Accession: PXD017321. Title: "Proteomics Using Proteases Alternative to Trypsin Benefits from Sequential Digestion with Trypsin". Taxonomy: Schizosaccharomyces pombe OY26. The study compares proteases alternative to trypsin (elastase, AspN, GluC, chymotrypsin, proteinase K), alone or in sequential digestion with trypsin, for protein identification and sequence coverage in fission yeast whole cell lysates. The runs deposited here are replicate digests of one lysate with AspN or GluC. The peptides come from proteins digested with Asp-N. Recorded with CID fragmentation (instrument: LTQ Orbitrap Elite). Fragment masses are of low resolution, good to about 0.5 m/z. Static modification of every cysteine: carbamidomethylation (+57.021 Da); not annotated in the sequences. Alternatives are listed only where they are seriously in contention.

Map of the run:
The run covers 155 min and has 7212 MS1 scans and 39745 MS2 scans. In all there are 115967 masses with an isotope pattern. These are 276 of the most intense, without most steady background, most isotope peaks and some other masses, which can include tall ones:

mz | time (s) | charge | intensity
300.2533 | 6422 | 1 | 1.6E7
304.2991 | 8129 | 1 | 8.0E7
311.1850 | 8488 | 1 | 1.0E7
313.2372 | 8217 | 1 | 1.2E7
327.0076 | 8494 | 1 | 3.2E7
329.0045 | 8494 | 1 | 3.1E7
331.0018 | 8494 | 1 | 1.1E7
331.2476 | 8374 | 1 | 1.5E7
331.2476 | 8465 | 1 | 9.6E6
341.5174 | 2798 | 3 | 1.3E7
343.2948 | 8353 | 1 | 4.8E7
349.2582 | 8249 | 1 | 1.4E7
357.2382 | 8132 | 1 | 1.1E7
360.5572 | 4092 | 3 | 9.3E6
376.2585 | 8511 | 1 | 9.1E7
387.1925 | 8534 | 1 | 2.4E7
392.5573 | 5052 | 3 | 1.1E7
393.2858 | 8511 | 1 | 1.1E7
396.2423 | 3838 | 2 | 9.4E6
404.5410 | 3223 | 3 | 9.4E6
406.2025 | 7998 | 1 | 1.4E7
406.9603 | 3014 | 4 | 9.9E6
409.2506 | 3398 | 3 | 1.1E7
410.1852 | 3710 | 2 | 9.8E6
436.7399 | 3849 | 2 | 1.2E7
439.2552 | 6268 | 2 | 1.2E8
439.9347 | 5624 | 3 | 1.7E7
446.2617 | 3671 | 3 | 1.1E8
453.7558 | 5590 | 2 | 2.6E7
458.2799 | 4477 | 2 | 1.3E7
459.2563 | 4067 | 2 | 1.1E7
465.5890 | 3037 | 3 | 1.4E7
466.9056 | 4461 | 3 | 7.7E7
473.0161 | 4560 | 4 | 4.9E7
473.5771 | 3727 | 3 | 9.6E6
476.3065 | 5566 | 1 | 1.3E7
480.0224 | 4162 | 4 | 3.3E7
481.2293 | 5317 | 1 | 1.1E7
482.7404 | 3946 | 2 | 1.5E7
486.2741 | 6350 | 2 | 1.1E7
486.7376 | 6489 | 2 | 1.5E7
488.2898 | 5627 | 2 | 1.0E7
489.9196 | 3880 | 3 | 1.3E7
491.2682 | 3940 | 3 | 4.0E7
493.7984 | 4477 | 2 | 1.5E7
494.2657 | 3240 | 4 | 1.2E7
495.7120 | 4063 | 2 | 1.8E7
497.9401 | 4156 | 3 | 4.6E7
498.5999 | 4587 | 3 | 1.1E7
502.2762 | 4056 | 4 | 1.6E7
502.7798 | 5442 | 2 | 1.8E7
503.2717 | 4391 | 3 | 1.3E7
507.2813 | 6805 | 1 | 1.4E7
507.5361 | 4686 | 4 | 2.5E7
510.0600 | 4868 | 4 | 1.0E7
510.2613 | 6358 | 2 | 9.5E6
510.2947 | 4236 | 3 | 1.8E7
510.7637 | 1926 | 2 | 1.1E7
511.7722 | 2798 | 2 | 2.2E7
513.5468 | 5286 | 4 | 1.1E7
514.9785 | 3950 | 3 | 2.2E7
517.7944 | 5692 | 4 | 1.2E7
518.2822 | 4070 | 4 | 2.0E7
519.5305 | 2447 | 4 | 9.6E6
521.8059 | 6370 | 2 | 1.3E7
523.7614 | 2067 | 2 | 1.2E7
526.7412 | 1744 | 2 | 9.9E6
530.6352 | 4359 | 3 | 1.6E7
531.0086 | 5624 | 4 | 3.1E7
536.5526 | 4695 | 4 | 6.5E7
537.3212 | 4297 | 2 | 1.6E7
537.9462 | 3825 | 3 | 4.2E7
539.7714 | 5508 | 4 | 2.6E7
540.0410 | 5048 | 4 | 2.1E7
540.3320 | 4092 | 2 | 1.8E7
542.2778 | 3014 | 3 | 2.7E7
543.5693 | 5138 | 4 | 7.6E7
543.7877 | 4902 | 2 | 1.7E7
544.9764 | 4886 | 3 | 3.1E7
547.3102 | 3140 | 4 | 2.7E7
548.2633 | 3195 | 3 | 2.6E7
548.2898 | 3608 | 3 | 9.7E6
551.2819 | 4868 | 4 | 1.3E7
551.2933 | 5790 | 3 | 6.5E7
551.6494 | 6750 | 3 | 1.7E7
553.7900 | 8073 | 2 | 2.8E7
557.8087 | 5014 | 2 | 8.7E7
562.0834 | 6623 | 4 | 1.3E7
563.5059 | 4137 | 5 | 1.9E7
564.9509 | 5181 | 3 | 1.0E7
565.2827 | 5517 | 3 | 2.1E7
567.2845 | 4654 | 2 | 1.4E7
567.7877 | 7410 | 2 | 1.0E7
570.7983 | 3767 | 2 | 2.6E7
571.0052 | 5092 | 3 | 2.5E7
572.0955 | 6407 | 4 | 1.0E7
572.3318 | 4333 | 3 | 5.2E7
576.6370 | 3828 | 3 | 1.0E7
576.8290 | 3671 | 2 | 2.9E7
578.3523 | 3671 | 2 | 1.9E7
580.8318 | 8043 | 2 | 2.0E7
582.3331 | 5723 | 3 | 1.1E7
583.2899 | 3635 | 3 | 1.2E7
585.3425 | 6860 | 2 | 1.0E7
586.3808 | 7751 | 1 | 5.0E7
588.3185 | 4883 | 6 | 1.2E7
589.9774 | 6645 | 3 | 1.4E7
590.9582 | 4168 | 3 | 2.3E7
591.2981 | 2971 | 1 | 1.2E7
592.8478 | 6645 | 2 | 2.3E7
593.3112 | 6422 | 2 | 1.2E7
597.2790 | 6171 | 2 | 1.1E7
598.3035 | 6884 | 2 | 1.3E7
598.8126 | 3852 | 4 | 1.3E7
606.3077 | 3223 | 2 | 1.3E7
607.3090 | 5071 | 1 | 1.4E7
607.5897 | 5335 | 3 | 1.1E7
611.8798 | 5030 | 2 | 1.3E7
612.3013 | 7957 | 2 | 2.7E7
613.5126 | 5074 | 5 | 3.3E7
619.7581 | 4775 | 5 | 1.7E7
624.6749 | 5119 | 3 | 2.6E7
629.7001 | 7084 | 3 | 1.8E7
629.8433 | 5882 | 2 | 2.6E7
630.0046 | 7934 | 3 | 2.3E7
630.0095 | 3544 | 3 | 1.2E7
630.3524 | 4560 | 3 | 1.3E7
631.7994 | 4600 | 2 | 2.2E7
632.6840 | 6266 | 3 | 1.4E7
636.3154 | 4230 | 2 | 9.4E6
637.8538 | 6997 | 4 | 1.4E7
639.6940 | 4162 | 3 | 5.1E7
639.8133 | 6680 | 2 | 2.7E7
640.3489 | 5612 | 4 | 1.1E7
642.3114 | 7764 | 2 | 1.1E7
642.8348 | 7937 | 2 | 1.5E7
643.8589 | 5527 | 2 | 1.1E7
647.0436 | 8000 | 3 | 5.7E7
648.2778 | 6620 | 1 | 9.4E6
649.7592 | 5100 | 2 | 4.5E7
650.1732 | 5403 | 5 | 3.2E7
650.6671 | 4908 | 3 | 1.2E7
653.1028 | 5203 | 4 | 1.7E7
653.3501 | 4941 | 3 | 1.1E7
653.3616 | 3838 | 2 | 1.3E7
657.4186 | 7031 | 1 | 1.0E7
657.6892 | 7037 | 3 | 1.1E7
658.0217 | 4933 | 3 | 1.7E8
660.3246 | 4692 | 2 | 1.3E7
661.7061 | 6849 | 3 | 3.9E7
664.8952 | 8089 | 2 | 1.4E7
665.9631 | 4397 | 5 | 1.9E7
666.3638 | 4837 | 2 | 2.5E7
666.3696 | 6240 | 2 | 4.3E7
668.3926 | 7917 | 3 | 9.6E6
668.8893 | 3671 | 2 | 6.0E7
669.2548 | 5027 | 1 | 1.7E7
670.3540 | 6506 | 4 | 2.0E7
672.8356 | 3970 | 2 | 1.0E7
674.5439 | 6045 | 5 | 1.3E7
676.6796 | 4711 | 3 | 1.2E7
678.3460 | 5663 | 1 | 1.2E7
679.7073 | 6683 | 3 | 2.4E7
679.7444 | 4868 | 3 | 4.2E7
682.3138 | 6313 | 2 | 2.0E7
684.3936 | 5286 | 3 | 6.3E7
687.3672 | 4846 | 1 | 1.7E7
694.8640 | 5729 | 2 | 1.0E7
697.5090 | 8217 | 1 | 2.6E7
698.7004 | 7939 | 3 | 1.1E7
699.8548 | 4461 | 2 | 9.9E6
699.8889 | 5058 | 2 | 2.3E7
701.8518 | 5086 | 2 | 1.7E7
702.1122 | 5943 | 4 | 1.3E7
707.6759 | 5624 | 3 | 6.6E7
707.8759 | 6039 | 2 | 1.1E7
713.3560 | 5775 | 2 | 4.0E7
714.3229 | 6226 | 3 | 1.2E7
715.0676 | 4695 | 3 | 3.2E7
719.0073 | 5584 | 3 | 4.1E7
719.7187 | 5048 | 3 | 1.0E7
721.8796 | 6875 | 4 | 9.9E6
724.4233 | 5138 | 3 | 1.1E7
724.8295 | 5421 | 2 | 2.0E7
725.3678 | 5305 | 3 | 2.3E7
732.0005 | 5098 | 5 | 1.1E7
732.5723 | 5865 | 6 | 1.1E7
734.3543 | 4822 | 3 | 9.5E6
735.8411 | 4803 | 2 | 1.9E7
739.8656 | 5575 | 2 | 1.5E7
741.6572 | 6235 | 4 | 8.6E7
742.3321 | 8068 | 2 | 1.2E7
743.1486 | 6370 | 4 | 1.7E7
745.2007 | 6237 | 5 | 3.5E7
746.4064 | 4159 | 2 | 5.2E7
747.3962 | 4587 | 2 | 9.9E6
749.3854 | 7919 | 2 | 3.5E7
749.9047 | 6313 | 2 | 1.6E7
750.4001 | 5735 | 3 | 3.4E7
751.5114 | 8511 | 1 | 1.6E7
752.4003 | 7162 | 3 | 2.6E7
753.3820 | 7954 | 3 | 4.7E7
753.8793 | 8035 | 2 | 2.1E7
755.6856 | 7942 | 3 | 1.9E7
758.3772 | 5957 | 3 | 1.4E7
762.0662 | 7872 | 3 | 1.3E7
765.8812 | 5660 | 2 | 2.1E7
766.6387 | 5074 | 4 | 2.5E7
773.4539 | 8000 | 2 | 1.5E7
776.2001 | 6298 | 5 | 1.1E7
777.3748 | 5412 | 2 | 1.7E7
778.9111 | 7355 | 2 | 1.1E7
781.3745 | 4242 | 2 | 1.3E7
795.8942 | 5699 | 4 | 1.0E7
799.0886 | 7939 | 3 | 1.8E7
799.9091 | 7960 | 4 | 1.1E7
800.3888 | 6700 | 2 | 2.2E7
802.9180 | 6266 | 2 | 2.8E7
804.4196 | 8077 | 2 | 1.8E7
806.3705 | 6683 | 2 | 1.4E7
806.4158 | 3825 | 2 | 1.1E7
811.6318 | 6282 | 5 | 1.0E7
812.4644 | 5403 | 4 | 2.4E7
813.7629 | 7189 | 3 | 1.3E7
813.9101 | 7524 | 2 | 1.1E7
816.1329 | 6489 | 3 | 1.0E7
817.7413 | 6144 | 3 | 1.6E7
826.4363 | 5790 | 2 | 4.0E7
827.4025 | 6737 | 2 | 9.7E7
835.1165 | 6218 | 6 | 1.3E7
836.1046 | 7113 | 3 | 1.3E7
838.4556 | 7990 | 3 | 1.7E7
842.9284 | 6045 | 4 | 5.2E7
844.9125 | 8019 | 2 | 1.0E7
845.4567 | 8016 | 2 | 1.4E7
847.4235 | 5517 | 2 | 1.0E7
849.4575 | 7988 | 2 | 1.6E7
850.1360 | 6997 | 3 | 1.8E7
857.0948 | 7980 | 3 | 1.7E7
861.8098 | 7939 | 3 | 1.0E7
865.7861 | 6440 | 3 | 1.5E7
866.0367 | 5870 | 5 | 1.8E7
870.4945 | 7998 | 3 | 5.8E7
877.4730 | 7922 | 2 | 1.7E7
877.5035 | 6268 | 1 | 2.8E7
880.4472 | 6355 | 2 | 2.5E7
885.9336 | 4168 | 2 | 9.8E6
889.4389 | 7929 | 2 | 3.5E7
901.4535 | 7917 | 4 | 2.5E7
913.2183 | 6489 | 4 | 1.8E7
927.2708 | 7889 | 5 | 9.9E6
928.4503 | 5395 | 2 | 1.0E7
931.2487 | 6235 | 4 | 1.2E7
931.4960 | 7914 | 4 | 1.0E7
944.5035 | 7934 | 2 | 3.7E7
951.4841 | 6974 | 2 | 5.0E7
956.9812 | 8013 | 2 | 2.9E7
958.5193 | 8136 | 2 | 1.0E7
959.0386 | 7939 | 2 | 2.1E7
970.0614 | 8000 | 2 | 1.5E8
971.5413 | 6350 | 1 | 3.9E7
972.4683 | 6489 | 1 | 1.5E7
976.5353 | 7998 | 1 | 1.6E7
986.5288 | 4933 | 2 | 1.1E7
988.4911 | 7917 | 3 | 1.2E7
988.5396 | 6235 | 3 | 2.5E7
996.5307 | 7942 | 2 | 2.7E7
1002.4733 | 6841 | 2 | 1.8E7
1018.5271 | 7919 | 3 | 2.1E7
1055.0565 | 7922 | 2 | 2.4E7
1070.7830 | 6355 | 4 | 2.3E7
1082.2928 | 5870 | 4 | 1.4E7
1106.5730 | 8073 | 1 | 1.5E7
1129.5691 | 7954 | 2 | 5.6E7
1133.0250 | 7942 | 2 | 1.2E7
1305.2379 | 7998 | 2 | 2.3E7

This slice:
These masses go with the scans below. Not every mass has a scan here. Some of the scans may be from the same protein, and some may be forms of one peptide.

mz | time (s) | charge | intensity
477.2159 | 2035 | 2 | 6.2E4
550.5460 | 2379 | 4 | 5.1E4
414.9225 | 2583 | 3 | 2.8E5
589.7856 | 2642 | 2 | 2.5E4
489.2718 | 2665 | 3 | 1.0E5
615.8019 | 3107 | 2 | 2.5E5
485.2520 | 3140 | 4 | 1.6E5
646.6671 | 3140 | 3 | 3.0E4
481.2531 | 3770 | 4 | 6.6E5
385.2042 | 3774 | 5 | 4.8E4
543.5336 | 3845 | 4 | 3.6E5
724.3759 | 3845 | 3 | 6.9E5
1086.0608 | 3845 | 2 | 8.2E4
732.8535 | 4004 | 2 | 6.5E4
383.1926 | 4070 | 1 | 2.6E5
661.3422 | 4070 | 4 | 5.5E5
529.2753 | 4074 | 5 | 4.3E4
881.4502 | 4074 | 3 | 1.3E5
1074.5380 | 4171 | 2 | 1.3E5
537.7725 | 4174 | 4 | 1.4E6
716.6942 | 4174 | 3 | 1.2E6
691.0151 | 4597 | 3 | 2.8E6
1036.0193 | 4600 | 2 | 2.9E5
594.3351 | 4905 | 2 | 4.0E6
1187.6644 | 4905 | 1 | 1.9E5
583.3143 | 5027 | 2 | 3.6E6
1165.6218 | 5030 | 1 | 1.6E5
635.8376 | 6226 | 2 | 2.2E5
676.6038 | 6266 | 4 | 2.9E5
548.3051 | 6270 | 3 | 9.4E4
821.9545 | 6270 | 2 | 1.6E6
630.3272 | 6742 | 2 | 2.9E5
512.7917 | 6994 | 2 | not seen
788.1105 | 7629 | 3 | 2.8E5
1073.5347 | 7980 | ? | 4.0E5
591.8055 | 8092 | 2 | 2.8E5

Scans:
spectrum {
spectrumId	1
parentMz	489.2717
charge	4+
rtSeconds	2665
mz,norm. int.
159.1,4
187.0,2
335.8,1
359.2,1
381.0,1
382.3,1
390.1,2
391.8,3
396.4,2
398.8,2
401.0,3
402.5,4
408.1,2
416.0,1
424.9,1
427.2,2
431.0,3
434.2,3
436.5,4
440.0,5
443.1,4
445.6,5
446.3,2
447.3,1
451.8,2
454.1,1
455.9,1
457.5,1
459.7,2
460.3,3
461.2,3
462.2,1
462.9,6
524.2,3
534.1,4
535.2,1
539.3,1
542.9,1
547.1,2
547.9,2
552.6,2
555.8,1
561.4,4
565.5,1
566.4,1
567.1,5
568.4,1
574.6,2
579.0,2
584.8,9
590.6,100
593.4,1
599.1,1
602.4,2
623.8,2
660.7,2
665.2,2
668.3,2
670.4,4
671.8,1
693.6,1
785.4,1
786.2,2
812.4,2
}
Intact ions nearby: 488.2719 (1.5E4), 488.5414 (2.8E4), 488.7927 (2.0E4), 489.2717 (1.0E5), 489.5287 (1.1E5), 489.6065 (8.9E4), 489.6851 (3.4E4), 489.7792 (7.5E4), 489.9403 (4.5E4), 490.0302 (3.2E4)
Sequence: LSKKNVKSDTANLFFEI - 90%
What each peak is:
668.3: y(5)
670.4: b(6)

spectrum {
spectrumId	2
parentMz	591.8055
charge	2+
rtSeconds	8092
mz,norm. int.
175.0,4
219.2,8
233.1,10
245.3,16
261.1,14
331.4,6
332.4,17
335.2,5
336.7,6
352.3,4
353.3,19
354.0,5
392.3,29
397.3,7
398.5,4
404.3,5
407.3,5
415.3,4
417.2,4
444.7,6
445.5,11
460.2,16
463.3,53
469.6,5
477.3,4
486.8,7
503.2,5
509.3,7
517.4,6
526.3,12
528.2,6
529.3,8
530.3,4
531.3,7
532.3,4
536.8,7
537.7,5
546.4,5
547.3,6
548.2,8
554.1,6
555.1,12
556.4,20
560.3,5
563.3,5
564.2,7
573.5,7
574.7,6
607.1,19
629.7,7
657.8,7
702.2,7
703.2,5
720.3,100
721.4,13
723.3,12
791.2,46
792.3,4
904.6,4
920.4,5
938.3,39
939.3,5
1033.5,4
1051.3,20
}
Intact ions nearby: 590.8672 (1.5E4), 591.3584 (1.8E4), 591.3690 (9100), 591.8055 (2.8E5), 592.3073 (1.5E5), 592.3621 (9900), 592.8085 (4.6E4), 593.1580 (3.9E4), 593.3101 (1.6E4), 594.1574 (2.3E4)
Sequence: DSQEFLAFLL - 99%
Protein: Probable ubiquitin carboxyl-terminal hydrolase 12 (ubp12, O60079)
What each peak is:
175.0: a(2)
245.3: y(2)
392.3: y(3)
460.2: b(4)
463.3: y(4)
607.1: b(5)
702.2: b(6)-H2O
720.3: b(6)
721.4: b(6) M+1
723.3: y(6)
791.2: b(7)
792.3: b(7) M+1
920.4: b(8)-H2O
938.3: b(8)
939.3: b(8) M+1
1033.5: b(9)-H2O
1051.3: b(9)

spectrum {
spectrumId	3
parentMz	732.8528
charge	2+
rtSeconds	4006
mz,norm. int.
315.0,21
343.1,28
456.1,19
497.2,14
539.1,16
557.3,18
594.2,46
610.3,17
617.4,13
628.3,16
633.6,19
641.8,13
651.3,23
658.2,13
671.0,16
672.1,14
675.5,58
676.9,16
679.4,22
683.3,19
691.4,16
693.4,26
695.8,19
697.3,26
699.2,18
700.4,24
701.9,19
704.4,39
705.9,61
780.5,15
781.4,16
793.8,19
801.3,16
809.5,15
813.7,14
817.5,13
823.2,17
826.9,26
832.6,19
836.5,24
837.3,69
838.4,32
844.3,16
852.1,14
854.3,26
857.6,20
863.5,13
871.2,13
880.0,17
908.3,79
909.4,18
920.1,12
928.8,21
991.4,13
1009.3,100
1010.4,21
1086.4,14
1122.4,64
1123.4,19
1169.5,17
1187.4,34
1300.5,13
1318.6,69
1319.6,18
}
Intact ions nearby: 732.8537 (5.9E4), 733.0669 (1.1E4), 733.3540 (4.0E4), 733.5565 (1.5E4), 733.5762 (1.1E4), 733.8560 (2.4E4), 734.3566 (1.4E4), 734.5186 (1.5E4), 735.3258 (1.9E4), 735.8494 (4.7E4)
Sequence: DGGILTANEKSTMQ - 99%
Protein: Keratin, type I cytoskeletal 9 (KRT9, P35527, Homo sapiens) (or a close relative), a common contaminant
What each peak is:
315.0: a(4)
343.1: b(4)
456.1: b(5)
539.1: b(6)-H2O
557.3: b(6)
594.2: y(5)
610.3: b(7)-H2O
628.3: b(7)
675.5: y(13)²⁺
837.3: y(7)
838.4: y(7) M+1
854.3: b(9)-NH3
871.2: b(9)
908.3: y(8)
909.4: y(8) M+1
991.4: y(9)-H2O
1009.3: y(9)
1010.4: y(9) M+1
1086.4: b(11)
1122.4: y(10)
1123.4: y(10) M+1
1169.5: b(12)-H2O
1187.4: b(12)
1300.5: b(13)-H2O
1318.6: b(13)
1319.6: b(13) M+1

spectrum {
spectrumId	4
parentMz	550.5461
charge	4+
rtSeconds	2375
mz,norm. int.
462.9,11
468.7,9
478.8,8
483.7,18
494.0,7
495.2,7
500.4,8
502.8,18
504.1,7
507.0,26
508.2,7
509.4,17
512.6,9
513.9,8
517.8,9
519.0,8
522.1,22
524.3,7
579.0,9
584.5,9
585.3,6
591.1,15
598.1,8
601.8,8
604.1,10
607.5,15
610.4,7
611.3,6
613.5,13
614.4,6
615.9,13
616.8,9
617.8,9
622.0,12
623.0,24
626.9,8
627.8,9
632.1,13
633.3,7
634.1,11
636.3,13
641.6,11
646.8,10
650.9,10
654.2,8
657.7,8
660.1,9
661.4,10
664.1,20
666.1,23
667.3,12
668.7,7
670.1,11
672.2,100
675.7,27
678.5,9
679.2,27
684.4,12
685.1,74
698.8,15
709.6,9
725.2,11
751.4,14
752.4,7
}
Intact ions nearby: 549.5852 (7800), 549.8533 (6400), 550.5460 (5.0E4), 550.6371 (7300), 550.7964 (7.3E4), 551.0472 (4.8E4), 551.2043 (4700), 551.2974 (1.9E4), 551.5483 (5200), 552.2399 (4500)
Sequence: DANESHKPKKISLSSKSTLE - 99%
Protein: Probable ubiquitin carboxyl-terminal hydrolase 12 (ubp12, O60079)
What each peak is:
654.2: b(6)
672.2: y(18)³⁺
685.1: b(19)³⁺
709.6: y(13)²⁺
751.4: y(7)
752.4: y(7) M+1

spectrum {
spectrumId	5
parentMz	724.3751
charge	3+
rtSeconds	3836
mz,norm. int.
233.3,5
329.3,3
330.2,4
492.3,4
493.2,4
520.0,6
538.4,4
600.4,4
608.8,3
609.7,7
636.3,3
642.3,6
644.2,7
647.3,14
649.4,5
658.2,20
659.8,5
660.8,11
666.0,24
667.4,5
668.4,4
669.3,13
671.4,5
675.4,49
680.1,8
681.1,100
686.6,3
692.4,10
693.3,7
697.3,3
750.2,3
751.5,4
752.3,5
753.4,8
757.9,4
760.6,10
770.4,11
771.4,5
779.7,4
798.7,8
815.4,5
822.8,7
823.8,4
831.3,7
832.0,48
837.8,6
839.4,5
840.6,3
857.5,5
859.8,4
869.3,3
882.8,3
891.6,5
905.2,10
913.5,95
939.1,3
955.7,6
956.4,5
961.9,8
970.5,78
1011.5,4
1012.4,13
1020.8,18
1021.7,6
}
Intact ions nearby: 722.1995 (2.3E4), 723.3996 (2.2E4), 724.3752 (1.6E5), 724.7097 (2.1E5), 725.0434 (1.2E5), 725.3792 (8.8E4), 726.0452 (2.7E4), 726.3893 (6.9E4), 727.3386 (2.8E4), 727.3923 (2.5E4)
Sequence: DKKGPAAIQKNYSPYYNTI - 99%
Protein: Keratin, type I cytoskeletal 9 (KRT9, P35527, Homo sapiens) (or a close relative), a common contaminant
What each peak is:
233.3: y(2)
647.3: b(17)³⁺
658.2: b(12)²⁺
681.1: b(18)³⁺
692.4: b(13)-H2O²⁺
770.4: y(6)
771.4: y(6) M+1
839.4: y(7)-H2O
857.5: y(7)
913.5: b(16)²⁺
970.5: b(17)²⁺
1020.8: b(18)²⁺

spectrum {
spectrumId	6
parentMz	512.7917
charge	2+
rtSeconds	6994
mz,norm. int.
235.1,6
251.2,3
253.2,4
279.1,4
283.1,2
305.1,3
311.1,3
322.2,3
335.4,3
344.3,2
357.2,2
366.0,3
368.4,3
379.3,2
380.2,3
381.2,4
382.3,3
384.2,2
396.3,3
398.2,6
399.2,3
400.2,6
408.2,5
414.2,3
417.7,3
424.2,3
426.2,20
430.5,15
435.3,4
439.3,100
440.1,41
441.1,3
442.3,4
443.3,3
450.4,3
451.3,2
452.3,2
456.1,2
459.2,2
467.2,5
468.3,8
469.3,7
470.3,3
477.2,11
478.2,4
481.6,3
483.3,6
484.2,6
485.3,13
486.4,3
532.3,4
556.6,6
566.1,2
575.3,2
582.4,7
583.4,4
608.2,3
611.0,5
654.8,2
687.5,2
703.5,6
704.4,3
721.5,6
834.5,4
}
Sequence: (+42.01)-MLRLFRF - 90%
Protein: Membrane-bound O-acyltransferase gup1 (gup1, Q09758)
What each peak is:
322.2: y(2)
426.2: b(3)-NH3
430.5: b(6)²⁺
582.4: y(4)
703.5: b(5)
704.4: b(5) M+1

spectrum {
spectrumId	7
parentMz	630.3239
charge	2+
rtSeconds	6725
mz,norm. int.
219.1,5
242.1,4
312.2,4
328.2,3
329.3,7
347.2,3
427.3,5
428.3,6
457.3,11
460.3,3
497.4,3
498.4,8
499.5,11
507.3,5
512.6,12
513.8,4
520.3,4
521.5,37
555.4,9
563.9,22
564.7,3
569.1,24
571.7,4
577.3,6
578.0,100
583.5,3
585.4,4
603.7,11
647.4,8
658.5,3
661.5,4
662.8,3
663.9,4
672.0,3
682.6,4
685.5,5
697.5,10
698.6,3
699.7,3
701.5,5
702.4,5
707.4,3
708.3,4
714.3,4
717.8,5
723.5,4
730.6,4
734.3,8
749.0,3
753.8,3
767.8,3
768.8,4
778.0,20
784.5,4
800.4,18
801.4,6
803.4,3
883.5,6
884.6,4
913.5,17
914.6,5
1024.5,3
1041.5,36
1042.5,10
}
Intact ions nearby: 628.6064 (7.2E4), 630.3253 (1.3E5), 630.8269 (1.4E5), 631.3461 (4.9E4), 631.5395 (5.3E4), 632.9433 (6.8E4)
Sequence: DFGHPFVLQLS - 99%
Protein: Probable ubiquitin carboxyl-terminal hydrolase 12 (ubp12, O60079)
What each peak is:
219.1: y(2)
329.3: y(3)-H2O
347.2: y(3)
457.3: b(4)
460.3: y(4)
499.5: y(9)²⁺
521.5: b(9)²⁺
563.9: y(10)-H2O²⁺
578.0: b(10)²⁺
701.5: b(6)
800.4: b(7)
801.4: b(7) M+1
803.4: y(7)
913.5: b(8)
914.6: b(8) M+1
1024.5: b(9)-NH3
1041.5: b(9)
1042.5: b(9) M+1

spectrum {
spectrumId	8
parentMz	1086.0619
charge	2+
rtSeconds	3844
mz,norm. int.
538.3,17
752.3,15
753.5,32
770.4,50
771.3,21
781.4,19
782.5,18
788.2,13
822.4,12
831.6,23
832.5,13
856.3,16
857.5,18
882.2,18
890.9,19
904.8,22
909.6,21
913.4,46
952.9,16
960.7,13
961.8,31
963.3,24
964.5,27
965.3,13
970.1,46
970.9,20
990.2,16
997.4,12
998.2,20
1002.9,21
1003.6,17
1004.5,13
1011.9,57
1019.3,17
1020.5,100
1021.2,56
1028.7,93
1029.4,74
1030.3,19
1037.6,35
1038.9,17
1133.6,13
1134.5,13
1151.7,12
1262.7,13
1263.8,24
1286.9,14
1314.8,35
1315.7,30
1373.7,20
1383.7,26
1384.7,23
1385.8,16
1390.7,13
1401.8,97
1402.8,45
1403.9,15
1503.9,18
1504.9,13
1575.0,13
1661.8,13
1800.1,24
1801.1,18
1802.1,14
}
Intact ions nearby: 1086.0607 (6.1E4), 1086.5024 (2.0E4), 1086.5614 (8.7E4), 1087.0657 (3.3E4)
The same neutral mass as scan 5, in a different charge state and at about the same time. Shared peaks include that scan's b(17)²⁺, y(6) and y(7).
Sequence: DKKGPAAIQKNYSPYYNTI - 99%
Protein: Keratin, type I cytoskeletal 9 (KRT9, P35527, Homo sapiens) (or a close relative), a common contaminant
What each peak is:
752.3: y(12)²⁺ or y(6)-H2O
753.5: a(8)
770.4: y(6)
771.3: y(6) M+1
781.4: b(8)
788.2: y(13)²⁺
831.6: b(15)²⁺
857.5: y(7)
909.6: b(9)
964.5: y(17)²⁺
970.1: b(17)²⁺
1020.5: y(8)
1028.7: y(18)²⁺
1037.6: b(10)
1134.5: y(9)
1151.7: b(11)
1262.7: y(10)
1314.8: b(12)
1315.7: b(12) M+1
1373.7: y(11)-NH3
1383.7: b(13)-H2O
1390.7: y(11)
1401.8: b(13)
1402.8: b(13) M+1
1661.8: b(15)

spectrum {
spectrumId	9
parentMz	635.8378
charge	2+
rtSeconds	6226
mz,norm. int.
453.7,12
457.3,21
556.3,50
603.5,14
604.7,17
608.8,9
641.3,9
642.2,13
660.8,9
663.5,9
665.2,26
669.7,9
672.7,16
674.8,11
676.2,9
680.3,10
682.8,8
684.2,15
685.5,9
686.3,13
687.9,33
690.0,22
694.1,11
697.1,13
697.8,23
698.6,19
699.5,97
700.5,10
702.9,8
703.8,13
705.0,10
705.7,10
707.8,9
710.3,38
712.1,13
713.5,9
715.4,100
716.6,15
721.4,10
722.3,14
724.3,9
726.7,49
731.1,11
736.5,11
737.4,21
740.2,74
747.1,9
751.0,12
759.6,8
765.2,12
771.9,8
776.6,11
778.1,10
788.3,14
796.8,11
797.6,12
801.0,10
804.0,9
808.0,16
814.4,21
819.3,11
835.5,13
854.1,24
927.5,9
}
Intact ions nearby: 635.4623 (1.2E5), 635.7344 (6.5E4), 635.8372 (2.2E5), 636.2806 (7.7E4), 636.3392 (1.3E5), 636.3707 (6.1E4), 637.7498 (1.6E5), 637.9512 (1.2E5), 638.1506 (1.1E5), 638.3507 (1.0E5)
Sequence: DDILVPVYHIS - 90%
Protein: Probable ubiquitin carboxyl-terminal hydrolase 12 (ubp12, O60079)
What each peak is:
457.3: b(4)
556.3: b(5)
715.4: y(6)
814.4: y(7)
927.5: y(8)

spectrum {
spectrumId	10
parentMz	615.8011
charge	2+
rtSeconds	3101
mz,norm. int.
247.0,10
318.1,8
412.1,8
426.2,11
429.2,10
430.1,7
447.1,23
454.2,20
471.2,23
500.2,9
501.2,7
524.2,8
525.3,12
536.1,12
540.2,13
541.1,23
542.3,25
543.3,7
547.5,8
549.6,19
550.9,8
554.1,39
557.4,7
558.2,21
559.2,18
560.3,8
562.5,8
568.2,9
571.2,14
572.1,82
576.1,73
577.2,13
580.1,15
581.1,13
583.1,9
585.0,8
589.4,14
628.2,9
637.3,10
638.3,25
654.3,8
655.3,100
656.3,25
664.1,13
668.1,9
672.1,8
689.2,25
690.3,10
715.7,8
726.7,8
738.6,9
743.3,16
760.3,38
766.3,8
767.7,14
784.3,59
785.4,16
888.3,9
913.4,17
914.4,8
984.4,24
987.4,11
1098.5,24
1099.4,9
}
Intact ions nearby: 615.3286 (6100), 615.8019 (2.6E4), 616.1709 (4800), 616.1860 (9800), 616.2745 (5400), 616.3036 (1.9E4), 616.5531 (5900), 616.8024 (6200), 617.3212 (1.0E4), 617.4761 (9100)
Sequence: DKVQALEEANN - 99%
Protein: Keratin, type I cytoskeletal 9 (KRT9, P35527, Homo sapiens) (or a close relative), a common contaminant
What each peak is:
247.0: y(2)
318.1: y(3)
447.1: y(4)
454.2: b(4)-NH3
471.2: b(4)
524.2: b(5)-H2O
525.3: b(5)-NH3
542.3: b(5)
543.3: b(5) M+1
558.2: y(5)-H2O or y(10)²⁺
576.1: y(5)
577.2: y(5) M+1
637.3: b(6)-H2O
638.3: b(6)-NH3
655.3: b(6)
656.3: b(6) M+1
689.2: y(6)
690.3: y(6) M+1
743.3: y(7)-NH3
760.3: y(7)
766.3: b(7)-H2O
784.3: b(7)
785.4: b(7) M+1
888.3: y(8)
913.4: b(8)
914.4: b(8) M+1
984.4: b(9)
987.4: y(9)
1098.5: b(10)
1099.4: b(10) M+1

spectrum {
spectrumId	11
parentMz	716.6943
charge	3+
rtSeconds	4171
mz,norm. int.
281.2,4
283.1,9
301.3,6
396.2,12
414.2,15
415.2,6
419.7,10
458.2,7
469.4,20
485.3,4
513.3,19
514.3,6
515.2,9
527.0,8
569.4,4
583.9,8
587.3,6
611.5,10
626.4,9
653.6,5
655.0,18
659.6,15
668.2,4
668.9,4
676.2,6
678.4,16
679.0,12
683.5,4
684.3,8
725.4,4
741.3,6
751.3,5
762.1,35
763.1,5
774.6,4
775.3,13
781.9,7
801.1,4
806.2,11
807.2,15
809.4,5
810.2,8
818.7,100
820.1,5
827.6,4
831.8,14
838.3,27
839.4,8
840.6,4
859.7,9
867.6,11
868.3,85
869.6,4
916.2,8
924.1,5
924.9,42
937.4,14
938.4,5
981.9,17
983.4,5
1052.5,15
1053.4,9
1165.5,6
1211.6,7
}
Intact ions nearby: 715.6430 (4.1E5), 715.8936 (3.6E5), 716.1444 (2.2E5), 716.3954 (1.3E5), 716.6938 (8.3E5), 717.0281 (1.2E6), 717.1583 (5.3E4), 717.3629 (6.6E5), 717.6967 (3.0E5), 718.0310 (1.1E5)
Sequence: DADINGLRQVLDNLTM(+15.99)EKS - 90%; or DGKLVIDGNAIDVHNERDPA - 5%
Another sequence also explains some of the peaks.
Protein: Keratin, type I cytoskeletal 9 (KRT9, P35527, Homo sapiens) (or a close relative), a common contaminant
What each peak is under the best match:
655.0: y(17)³⁺
678.4: y(18)³⁺
725.4: y(12)²⁺
781.9: y(13)²⁺
820.1: b(15)²⁺
838.3: y(7)
839.4: y(7) M+1
867.6: y(15)²⁺
924.1: y(16)²⁺
981.9: y(17)²⁺
983.4: b(9)
1165.5: y(10)

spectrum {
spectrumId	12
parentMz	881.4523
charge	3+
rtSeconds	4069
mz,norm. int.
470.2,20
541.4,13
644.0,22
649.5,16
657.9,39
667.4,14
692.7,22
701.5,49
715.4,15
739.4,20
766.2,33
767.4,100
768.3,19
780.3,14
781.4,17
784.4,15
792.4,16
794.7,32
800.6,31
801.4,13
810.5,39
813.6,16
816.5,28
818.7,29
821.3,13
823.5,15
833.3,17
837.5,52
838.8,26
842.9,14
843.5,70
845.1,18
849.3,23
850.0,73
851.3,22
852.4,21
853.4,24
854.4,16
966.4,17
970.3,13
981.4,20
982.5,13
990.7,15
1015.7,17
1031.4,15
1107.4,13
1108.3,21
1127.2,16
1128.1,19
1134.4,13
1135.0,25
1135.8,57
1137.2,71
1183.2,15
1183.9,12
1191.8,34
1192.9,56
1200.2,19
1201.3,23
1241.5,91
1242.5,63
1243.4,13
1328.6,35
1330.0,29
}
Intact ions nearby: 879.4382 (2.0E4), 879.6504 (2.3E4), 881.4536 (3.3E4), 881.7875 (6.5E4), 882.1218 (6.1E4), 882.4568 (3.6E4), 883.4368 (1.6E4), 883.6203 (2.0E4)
Relative to scan 8, the neutral mass is about 471.23 Da heavier. The peaks in common include that scan's b(8) and b(17)²⁺. Shifted by that mass, divided by the ion's charge: scan 8's y(6) to 1241.5 (y(10) here), y(7) to 1328.6 (y(11) here), y(17)²⁺ to 1200.2 (y(21)²⁺ here).
Sequence: DKKGPAAIQKNYSPYYNTIDDLK - 99%
Protein: Keratin, type I cytoskeletal 9 (KRT9, P35527, Homo sapiens) (or a close relative), a common contaminant
What each peak is:
657.9: b(12)²⁺
701.5: b(13)²⁺
781.4: b(8)
800.6: y(21)³⁺
970.3: b(17)²⁺
981.4: y(8)
982.5: y(8) M+1
1107.4: y(19)²⁺
1135.0: b(20)²⁺
1135.8: y(20)²⁺
1183.2: b(21)-H2O²⁺
1200.2: y(21)²⁺
1241.5: y(10)
1242.5: y(10) M+1
1328.6: y(11)

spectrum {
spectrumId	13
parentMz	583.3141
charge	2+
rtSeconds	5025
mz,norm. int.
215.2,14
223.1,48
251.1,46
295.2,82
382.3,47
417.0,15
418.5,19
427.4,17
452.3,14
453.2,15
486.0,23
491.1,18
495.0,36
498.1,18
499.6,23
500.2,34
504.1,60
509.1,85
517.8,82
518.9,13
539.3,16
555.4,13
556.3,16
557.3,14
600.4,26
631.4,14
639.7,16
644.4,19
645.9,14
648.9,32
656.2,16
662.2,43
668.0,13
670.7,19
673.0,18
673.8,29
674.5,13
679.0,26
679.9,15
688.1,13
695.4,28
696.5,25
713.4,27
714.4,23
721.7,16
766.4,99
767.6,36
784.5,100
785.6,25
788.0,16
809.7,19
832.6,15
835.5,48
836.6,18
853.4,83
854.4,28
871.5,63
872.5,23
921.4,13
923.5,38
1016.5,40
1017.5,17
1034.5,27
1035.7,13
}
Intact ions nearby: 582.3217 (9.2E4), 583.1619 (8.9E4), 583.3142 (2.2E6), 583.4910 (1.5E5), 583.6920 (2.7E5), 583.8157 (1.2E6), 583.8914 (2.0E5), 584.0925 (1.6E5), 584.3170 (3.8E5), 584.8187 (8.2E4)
Sequence: ELNSRLASYL - 98%
Protein: Keratin, type I cytoskeletal 9 (KRT9, P35527, Homo sapiens) (or a close relative), a common contaminant
What each peak is:
215.2: a(2)
295.2: y(2)
382.3: y(3)
453.2: y(4)
517.8: b(9)²⁺
600.4: b(5)
695.4: b(6)-H2O
713.4: b(6)
766.4: b(7)-H2O
784.5: b(7)
785.6: b(7) M+1
871.5: b(8)
872.5: b(8) M+1
923.5: y(8)
1016.5: b(9)-H2O
1034.5: b(9)
1035.7: b(9) M+1

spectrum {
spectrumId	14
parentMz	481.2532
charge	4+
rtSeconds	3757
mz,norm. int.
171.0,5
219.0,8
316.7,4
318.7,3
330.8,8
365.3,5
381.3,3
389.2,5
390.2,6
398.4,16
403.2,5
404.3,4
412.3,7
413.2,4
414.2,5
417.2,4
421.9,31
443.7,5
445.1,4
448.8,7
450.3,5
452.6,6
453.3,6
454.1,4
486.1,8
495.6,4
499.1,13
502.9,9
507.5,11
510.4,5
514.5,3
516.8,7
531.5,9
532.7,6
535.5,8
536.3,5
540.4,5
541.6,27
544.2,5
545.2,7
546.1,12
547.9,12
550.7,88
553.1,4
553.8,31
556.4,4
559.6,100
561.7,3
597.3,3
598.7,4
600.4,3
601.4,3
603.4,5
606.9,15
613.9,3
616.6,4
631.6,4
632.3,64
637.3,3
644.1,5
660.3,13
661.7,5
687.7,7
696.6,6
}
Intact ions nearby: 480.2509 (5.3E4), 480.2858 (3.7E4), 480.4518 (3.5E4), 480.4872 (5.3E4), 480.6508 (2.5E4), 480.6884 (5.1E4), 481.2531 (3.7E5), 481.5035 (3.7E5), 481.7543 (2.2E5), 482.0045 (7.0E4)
Sequence: DMRQEYEQLIAKNRK - 99%
Protein: Keratin, type I cytoskeletal 9 (KRT9, P35527, Homo sapiens) (or a close relative), a common contaminant
What each peak is:
403.2: b(3)
421.9: y(7)²⁺ or y(10)³⁺
486.1: y(8)²⁺
502.9: b(12)³⁺
507.5: y(12)³⁺
541.6: y(9)-H2O²⁺
550.7: y(9)²⁺
559.6: y(13)³⁺
616.6: y(5)
632.3: y(10)²⁺
660.3: b(5)

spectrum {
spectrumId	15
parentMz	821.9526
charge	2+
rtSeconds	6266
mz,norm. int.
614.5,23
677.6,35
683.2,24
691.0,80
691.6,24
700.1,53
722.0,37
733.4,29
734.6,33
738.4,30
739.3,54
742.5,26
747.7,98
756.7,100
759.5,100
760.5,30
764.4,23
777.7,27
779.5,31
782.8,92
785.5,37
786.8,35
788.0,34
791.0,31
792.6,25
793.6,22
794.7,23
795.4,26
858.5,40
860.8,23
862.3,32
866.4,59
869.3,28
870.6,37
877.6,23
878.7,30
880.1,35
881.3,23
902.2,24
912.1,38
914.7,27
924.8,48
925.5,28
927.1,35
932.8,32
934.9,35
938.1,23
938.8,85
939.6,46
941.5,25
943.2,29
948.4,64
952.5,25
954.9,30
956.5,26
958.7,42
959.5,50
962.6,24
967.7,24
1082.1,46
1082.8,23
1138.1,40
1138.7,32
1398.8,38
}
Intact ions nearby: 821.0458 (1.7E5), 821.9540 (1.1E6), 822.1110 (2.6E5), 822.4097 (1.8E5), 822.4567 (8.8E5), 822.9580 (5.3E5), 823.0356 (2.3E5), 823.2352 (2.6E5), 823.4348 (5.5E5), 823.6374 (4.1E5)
Sequence: DQIVDLTVGNNKTLL - 99%
Protein: Keratin, type I cytoskeletal 9 (KRT9, P35527, Homo sapiens) (or a close relative), a common contaminant
What each peak is:
742.5: y(7)-NH3
759.5: y(7)
760.5: y(7) M+1
764.4: y(14)²⁺
785.5: b(7)
858.5: y(8)
941.5: b(9)
959.5: y(9)
1398.8: b(13)

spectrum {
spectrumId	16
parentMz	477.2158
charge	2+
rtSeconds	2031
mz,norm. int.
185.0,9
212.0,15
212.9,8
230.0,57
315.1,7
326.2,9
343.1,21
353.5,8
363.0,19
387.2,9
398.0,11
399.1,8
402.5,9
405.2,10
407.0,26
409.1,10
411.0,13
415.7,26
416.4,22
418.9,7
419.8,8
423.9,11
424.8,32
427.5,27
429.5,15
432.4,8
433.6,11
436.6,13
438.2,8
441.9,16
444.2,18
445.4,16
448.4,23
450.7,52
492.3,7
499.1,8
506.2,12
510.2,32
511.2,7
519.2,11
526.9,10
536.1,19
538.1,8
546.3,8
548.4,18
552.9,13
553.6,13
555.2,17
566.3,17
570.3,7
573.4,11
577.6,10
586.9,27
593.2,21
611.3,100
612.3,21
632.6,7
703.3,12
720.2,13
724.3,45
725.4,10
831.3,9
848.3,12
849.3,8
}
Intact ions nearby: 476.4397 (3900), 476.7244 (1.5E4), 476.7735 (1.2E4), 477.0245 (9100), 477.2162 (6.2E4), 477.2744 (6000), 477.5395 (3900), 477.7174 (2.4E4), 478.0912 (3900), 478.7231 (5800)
Sequence: DNLTM(+15.99)EKS - 99%
Protein: Keratin, type I cytoskeletal 9 (KRT9, P35527, Homo sapiens) (or a close relative), a common contaminant
What each peak is:
212.0: b(2)-H2O
230.0: b(2)
315.1: a(3)
326.2: b(3)-NH3
343.1: b(3)
363.0: y(3) or y(6)²⁺
419.8: y(7)²⁺
424.8: b(7)²⁺
444.2: b(4)
492.3: y(4)-H2O
510.2: y(4)
511.2: y(4) M+1
593.2: y(5)-H2O
611.3: y(5)
612.3: y(5) M+1
703.3: b(6)-NH3
720.2: b(6)
724.3: y(6)
725.4: y(6) M+1
831.3: b(7)-NH3
848.3: b(7)
849.3: b(7) M+1

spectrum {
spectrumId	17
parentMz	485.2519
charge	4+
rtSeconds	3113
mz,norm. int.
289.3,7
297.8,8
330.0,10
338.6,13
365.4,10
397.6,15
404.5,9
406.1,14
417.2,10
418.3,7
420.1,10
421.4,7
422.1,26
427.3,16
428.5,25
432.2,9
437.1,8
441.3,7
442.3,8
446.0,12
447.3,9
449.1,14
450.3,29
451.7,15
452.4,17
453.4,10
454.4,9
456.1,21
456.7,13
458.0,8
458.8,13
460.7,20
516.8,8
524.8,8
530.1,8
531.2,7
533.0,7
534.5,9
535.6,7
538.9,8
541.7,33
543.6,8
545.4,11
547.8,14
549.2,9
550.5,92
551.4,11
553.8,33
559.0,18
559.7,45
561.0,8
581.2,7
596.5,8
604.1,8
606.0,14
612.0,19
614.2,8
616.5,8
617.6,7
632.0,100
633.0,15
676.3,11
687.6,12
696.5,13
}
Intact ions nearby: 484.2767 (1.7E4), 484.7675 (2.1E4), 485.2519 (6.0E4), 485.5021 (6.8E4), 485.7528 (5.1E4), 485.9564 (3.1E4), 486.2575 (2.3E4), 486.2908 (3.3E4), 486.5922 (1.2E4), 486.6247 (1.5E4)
Compared with scan 14, the neutral mass is about 15.99 Da heavier. Recurring here: scan 14's y(5), y(9)²⁺, y(10)²⁺ and y(13)³⁺. Shifted by that mass: scan 14's b(5) to 676.3.
Sequence: DM(+15.99)RQEYEQLIAKNRK - 99%
Protein: Keratin, type I cytoskeletal 9 (KRT9, P35527, Homo sapiens) (or a close relative), a common contaminant
What each peak is:
417.2: y(3)
545.4: y(4)
550.5: y(9)²⁺
559.7: y(13)³⁺
616.5: y(5)
632.0: y(10)²⁺
676.3: b(5)
696.5: y(11)²⁺

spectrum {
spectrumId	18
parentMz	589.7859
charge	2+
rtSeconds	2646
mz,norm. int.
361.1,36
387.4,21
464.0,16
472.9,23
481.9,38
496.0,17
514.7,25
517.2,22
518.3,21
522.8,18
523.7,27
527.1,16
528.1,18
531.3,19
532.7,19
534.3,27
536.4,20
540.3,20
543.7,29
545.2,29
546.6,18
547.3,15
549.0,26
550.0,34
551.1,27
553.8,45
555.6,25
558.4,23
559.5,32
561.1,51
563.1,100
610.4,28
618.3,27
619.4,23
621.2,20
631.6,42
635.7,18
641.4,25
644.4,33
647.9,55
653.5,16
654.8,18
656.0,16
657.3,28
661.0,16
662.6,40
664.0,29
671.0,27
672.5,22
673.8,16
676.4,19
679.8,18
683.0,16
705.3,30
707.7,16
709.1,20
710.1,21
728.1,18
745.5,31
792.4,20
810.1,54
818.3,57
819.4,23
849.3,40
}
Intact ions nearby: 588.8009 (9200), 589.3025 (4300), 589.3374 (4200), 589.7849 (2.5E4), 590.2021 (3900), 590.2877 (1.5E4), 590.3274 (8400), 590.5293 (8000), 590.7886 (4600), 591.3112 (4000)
Sequence: DTLGSSTRPSSA - 99%
Protein: ATPase-like fidgetin (alf1, O43078)
What each peak is:
361.1: y(4)
481.9: y(10)²⁺
517.2: y(5)
618.3: y(6)
705.3: y(7)
792.4: y(8)
818.3: b(8)
819.4: b(8) M+1
849.3: y(9)

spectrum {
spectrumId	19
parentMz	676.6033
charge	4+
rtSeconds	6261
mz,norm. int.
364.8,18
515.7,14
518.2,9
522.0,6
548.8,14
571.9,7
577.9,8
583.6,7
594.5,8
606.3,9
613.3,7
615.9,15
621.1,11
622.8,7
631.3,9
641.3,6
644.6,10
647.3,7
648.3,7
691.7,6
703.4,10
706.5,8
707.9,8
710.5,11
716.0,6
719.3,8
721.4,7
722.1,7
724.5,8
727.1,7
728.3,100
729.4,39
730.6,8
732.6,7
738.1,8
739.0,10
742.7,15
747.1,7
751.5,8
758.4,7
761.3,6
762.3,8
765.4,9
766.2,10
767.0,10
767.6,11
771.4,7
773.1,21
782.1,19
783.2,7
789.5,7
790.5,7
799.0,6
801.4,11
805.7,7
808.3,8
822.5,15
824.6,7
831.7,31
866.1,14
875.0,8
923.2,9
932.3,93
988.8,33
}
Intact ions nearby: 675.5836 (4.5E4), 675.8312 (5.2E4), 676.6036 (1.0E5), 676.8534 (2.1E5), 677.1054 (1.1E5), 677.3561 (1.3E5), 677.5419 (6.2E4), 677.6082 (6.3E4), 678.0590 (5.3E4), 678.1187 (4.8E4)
Sequence: DRFEKIPTGWNMSVSNLPLLTER - 99%
Protein: Probable ubiquitin carboxyl-terminal hydrolase 12 (ubp12, O60079)
What each peak is:
364.8: y(6)²⁺
518.2: y(4)
615.9: b(10)²⁺ or b(16)-H2O³⁺
631.3: y(5)
710.5: y(6)-H2O
728.3: y(6)
729.4: y(6) M+1
771.4: b(6)-H2O
773.1: b(13)-H2O²⁺
782.1: b(13)²⁺
789.5: b(6)
831.7: b(14)²⁺
866.1: b(15)-H2O²⁺
875.0: b(15)²⁺
932.3: b(16)²⁺
988.8: b(17)²⁺

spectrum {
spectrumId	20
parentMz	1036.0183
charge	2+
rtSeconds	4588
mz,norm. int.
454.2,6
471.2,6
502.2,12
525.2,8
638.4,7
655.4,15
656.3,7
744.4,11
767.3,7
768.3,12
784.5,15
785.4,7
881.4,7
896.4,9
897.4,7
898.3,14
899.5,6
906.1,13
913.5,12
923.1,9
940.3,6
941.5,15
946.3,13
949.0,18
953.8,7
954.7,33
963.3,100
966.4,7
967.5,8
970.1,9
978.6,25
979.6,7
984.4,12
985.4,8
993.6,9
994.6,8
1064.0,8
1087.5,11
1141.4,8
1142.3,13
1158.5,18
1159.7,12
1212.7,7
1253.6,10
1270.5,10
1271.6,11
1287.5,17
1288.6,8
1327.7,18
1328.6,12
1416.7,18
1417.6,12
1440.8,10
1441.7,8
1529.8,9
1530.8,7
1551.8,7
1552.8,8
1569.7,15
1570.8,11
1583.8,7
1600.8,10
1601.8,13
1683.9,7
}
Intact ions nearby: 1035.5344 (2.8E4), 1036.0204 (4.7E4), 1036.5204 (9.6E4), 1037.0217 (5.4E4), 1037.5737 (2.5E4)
Against scan 10, this peptide measures about 840.43 Da heavier. The peaks in common include scan 10's b(4), b(6), b(7), b(8) and b(9). Moved by the same mass: that scan's y(2) to 1087.5 (y(9) here), y(3) to 1158.5 (y(10) here), y(4) to 1287.5 (y(11) here), y(5) to 1416.7 (y(12) here), y(6) to 1529.8 (y(13) here).
Sequence: DKVQALEEANNDLENKIQ - 99%
Protein: Keratin, type I cytoskeletal 9 (KRT9, P35527, Homo sapiens) (or a close relative), a common contaminant
What each peak is:
454.2: b(4)-NH3
471.2: b(4)
502.2: y(4)
525.2: b(5)-NH3
638.4: b(6)-NH3
655.4: b(6)
656.3: b(6) M+1
744.4: y(6)
767.3: b(7)-NH3
784.5: b(7)
785.4: b(7) M+1
896.4: b(8)-NH3
913.5: b(8)
963.3: b(17)²⁺
966.4: b(9)-H2O
967.5: b(9)-NH3
978.6: y(17)²⁺
984.4: b(9)
985.4: b(9) M+1
1087.5: y(9)
1158.5: y(10)
1212.7: b(11)
1287.5: y(11)
1288.6: y(11) M+1
1327.7: b(12)
1328.6: b(12) M+1
1416.7: y(12)
1417.6: y(12) M+1
1440.8: b(13)
1441.7: b(13) M+1
1529.8: y(13)
1530.8: y(13) M+1
1551.8: b(14)-H2O
1552.8: b(14)-NH3
1569.7: b(14)
1570.8: b(14) M+1
1583.8: y(14)-NH3
1600.8: y(14)
1683.9: b(15)

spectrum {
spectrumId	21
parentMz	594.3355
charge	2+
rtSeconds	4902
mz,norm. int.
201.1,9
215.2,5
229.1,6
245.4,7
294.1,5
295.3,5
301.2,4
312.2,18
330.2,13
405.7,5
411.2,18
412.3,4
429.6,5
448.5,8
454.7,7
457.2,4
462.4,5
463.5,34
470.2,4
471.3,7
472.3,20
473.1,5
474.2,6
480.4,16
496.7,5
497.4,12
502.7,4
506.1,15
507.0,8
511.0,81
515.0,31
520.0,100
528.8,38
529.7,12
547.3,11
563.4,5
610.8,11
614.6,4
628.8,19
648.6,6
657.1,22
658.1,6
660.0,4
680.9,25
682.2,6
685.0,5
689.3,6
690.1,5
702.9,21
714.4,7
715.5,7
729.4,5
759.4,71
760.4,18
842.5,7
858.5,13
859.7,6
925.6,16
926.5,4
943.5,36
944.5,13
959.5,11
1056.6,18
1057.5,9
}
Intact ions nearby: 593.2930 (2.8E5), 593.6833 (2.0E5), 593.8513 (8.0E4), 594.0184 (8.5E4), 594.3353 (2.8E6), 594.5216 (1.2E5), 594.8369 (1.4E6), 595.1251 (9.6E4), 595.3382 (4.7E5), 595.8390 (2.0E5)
Relative to scan 15, the neutral mass is about 455.23 Da lighter. Recurring here: that scan's y(7), y(8) and y(9). Shifted by that mass: that scan's b(7) to 330.2 (b(3) here), b(13) to 943.5 (b(9) here).
Sequence: DLTVGNNKTLL - 99%
Protein: Keratin, type I cytoskeletal 9 (KRT9, P35527, Homo sapiens) (or a close relative), a common contaminant
What each peak is:
201.1: a(2)
229.1: b(2)
312.2: b(3)-H2O
330.2: b(3)
411.2: b(4)-H2O
412.3: b(4)-H2O M+1
457.2: y(4)-NH3
472.3: b(9)²⁺
474.2: y(4)
480.4: y(9)²⁺
528.8: b(10)²⁺
714.4: b(7)
759.4: y(7)
760.4: y(7) M+1
842.5: b(8)
858.5: y(8)
859.7: y(8) M+1
943.5: b(9)
944.5: b(9) M+1
959.5: y(9)
1056.6: b(10)
1057.5: b(10) M+1

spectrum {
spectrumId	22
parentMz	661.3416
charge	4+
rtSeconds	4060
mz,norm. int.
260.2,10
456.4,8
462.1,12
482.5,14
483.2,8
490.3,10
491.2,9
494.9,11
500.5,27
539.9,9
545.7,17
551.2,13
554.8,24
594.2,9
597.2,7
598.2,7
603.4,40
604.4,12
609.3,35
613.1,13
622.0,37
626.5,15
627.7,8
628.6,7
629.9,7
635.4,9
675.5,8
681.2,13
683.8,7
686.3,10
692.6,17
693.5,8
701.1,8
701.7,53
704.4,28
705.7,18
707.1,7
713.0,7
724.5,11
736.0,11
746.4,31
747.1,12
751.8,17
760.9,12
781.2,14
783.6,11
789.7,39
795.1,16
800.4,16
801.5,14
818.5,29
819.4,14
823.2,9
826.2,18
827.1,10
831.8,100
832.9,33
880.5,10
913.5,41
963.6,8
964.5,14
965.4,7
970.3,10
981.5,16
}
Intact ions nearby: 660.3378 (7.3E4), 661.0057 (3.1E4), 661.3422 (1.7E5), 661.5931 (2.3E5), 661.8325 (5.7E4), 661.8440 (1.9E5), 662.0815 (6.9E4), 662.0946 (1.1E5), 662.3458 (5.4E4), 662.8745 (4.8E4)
Same neutral mass as scan 12, at another charge and at about the same time. Recurring here: that scan's b(13)²⁺, b(17)²⁺ and y(8).
Sequence: DKKGPAAIQKNYSPYYNTIDDLK - 99%
Protein: Keratin, type I cytoskeletal 9 (KRT9, P35527, Homo sapiens) (or a close relative), a common contaminant
What each peak is:
260.2: y(2)
490.3: y(4)
603.4: y(5)
604.4: y(5) M+1
609.3: b(16)³⁺
701.7: b(13)²⁺
704.4: y(6)
746.4: y(12)²⁺
800.4: y(7)-H2O or y(21)³⁺
818.5: y(7)
819.4: y(7) M+1
831.8: b(15)²⁺
964.5: y(8)-NH3
965.4: y(8)-NH3 M+1
970.3: b(17)²⁺
981.5: y(8)

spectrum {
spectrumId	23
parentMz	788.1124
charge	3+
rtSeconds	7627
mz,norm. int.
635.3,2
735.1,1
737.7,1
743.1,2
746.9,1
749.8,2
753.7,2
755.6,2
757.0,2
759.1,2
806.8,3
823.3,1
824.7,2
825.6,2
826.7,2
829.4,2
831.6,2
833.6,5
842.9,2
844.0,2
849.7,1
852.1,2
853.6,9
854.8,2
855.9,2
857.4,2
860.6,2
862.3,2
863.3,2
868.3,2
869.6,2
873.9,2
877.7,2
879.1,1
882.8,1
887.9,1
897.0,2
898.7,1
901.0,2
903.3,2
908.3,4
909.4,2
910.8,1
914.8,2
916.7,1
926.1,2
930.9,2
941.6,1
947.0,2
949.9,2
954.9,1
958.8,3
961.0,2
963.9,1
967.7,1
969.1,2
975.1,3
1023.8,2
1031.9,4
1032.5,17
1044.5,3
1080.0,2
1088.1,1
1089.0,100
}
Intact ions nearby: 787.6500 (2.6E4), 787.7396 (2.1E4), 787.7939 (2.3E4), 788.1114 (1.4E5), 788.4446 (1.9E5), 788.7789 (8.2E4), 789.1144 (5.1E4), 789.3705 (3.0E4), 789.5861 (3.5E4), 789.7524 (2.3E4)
Sequence: DLTLPLPVKQVWSHTVTFIPA - 85%
Protein: Probable ubiquitin carboxyl-terminal hydrolase 12 (ubp12, O60079)
What each peak is:
958.8: b(17)²⁺
1032.5: b(18)²⁺
1089.0: b(19)²⁺

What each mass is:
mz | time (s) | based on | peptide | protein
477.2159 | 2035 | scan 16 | DNLTM(+15.99)EKS | KRT9 of Homo sapiens (or a close relative), a contaminant
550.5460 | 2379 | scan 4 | DANESHKPKKISLSSKSTLE | ubp12
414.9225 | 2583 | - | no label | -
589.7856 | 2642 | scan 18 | DTLGSSTRPSSA | alf1
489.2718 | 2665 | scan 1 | LSKKNVKSDTANLFFEI | -
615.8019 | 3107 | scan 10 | DKVQALEEANN | KRT9 of Homo sapiens (or a close relative), a contaminant
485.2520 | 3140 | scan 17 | DM(+15.99)RQEYEQLIAKNRK | KRT9 of Homo sapiens (or a close relative), a contaminant
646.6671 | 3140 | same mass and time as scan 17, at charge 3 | DM(+15.99)RQEYEQLIAKNRK | KRT9 of Homo sapiens (or a close relative), a contaminant
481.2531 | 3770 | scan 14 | DMRQEYEQLIAKNRK | KRT9 of Homo sapiens (or a close relative), a contaminant
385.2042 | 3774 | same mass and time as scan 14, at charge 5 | DMRQEYEQLIAKNRK | KRT9 of Homo sapiens (or a close relative), a contaminant
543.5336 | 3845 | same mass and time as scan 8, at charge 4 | DKKGPAAIQKNYSPYYNTI | KRT9 of Homo sapiens (or a close relative), a contaminant
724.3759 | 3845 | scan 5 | DKKGPAAIQKNYSPYYNTI | KRT9 of Homo sapiens (or a close relative), a contaminant
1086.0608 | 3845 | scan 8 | DKKGPAAIQKNYSPYYNTI | KRT9 of Homo sapiens (or a close relative), a contaminant
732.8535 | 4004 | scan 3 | DGGILTANEKSTMQ | KRT9 of Homo sapiens (or a close relative), a contaminant
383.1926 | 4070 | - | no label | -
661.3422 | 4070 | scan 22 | DKKGPAAIQKNYSPYYNTIDDLK | KRT9 of Homo sapiens (or a close relative), a contaminant
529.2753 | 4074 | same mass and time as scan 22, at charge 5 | DKKGPAAIQKNYSPYYNTIDDLK | KRT9 of Homo sapiens (or a close relative), a contaminant
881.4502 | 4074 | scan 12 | DKKGPAAIQKNYSPYYNTIDDLK | KRT9 of Homo sapiens (or a close relative), a contaminant
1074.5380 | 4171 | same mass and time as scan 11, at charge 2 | DADINGLRQVLDNLTM(+15.99)EKS | KRT9 of Homo sapiens (or a close relative), a contaminant
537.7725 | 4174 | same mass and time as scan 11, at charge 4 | DADINGLRQVLDNLTM(+15.99)EKS | KRT9 of Homo sapiens (or a close relative), a contaminant
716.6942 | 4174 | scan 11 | DADINGLRQVLDNLTM(+15.99)EKS | KRT9 of Homo sapiens (or a close relative), a contaminant
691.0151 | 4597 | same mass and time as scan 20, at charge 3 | DKVQALEEANNDLENKIQ | KRT9 of Homo sapiens (or a close relative), a contaminant
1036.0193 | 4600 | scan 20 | DKVQALEEANNDLENKIQ | KRT9 of Homo sapiens (or a close relative), a contaminant
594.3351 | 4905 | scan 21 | DLTVGNNKTLL | KRT9 of Homo sapiens (or a close relative), a contaminant
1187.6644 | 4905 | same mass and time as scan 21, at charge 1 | DLTVGNNKTLL | KRT9 of Homo sapiens (or a close relative), a contaminant
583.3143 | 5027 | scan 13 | ELNSRLASYL | KRT9 of Homo sapiens (or a close relative), a contaminant
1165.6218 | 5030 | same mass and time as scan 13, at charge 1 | ELNSRLASYL | KRT9 of Homo sapiens (or a close relative), a contaminant
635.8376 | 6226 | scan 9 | DDILVPVYHIS | ubp12
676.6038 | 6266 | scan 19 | DRFEKIPTGWNMSVSNLPLLTER | ubp12
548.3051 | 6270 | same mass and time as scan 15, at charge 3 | DQIVDLTVGNNKTLL | KRT9 of Homo sapiens (or a close relative), a contaminant
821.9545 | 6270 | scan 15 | DQIVDLTVGNNKTLL | KRT9 of Homo sapiens (or a close relative), a contaminant
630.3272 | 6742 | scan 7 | DFGHPFVLQLS | ubp12
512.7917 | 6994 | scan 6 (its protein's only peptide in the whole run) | (+42.01)-MLRLFRF | gup1 (rests on one peptide)
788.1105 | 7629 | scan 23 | DLTLPLPVKQVWSHTVTFIPA | ubp12
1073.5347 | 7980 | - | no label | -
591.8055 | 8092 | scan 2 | DSQEFLAFLL | ubp12

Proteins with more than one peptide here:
- Scans 2, 4, 7, 9, 19 and 23: 6 peptides of Probable ubiquitin carboxyl-terminal hydrolase 12 (ubp12, O60079). These scans cover residues 182-201, 402-411, 488-508, 592-602, 617-627 and 696-718 of its 979 residues.
- Scans 3, 5, 8, 10, 11, 12, 13, 14, 15, 16, 17, 20, 21 and 22: 11 peptides of Keratin, type I cytoskeletal 9 (KRT9, P35527, Homo sapiens), a common contaminant. These scans cover residues 145-186, 190-227, 254-272 and 325-339 of its 623 residues.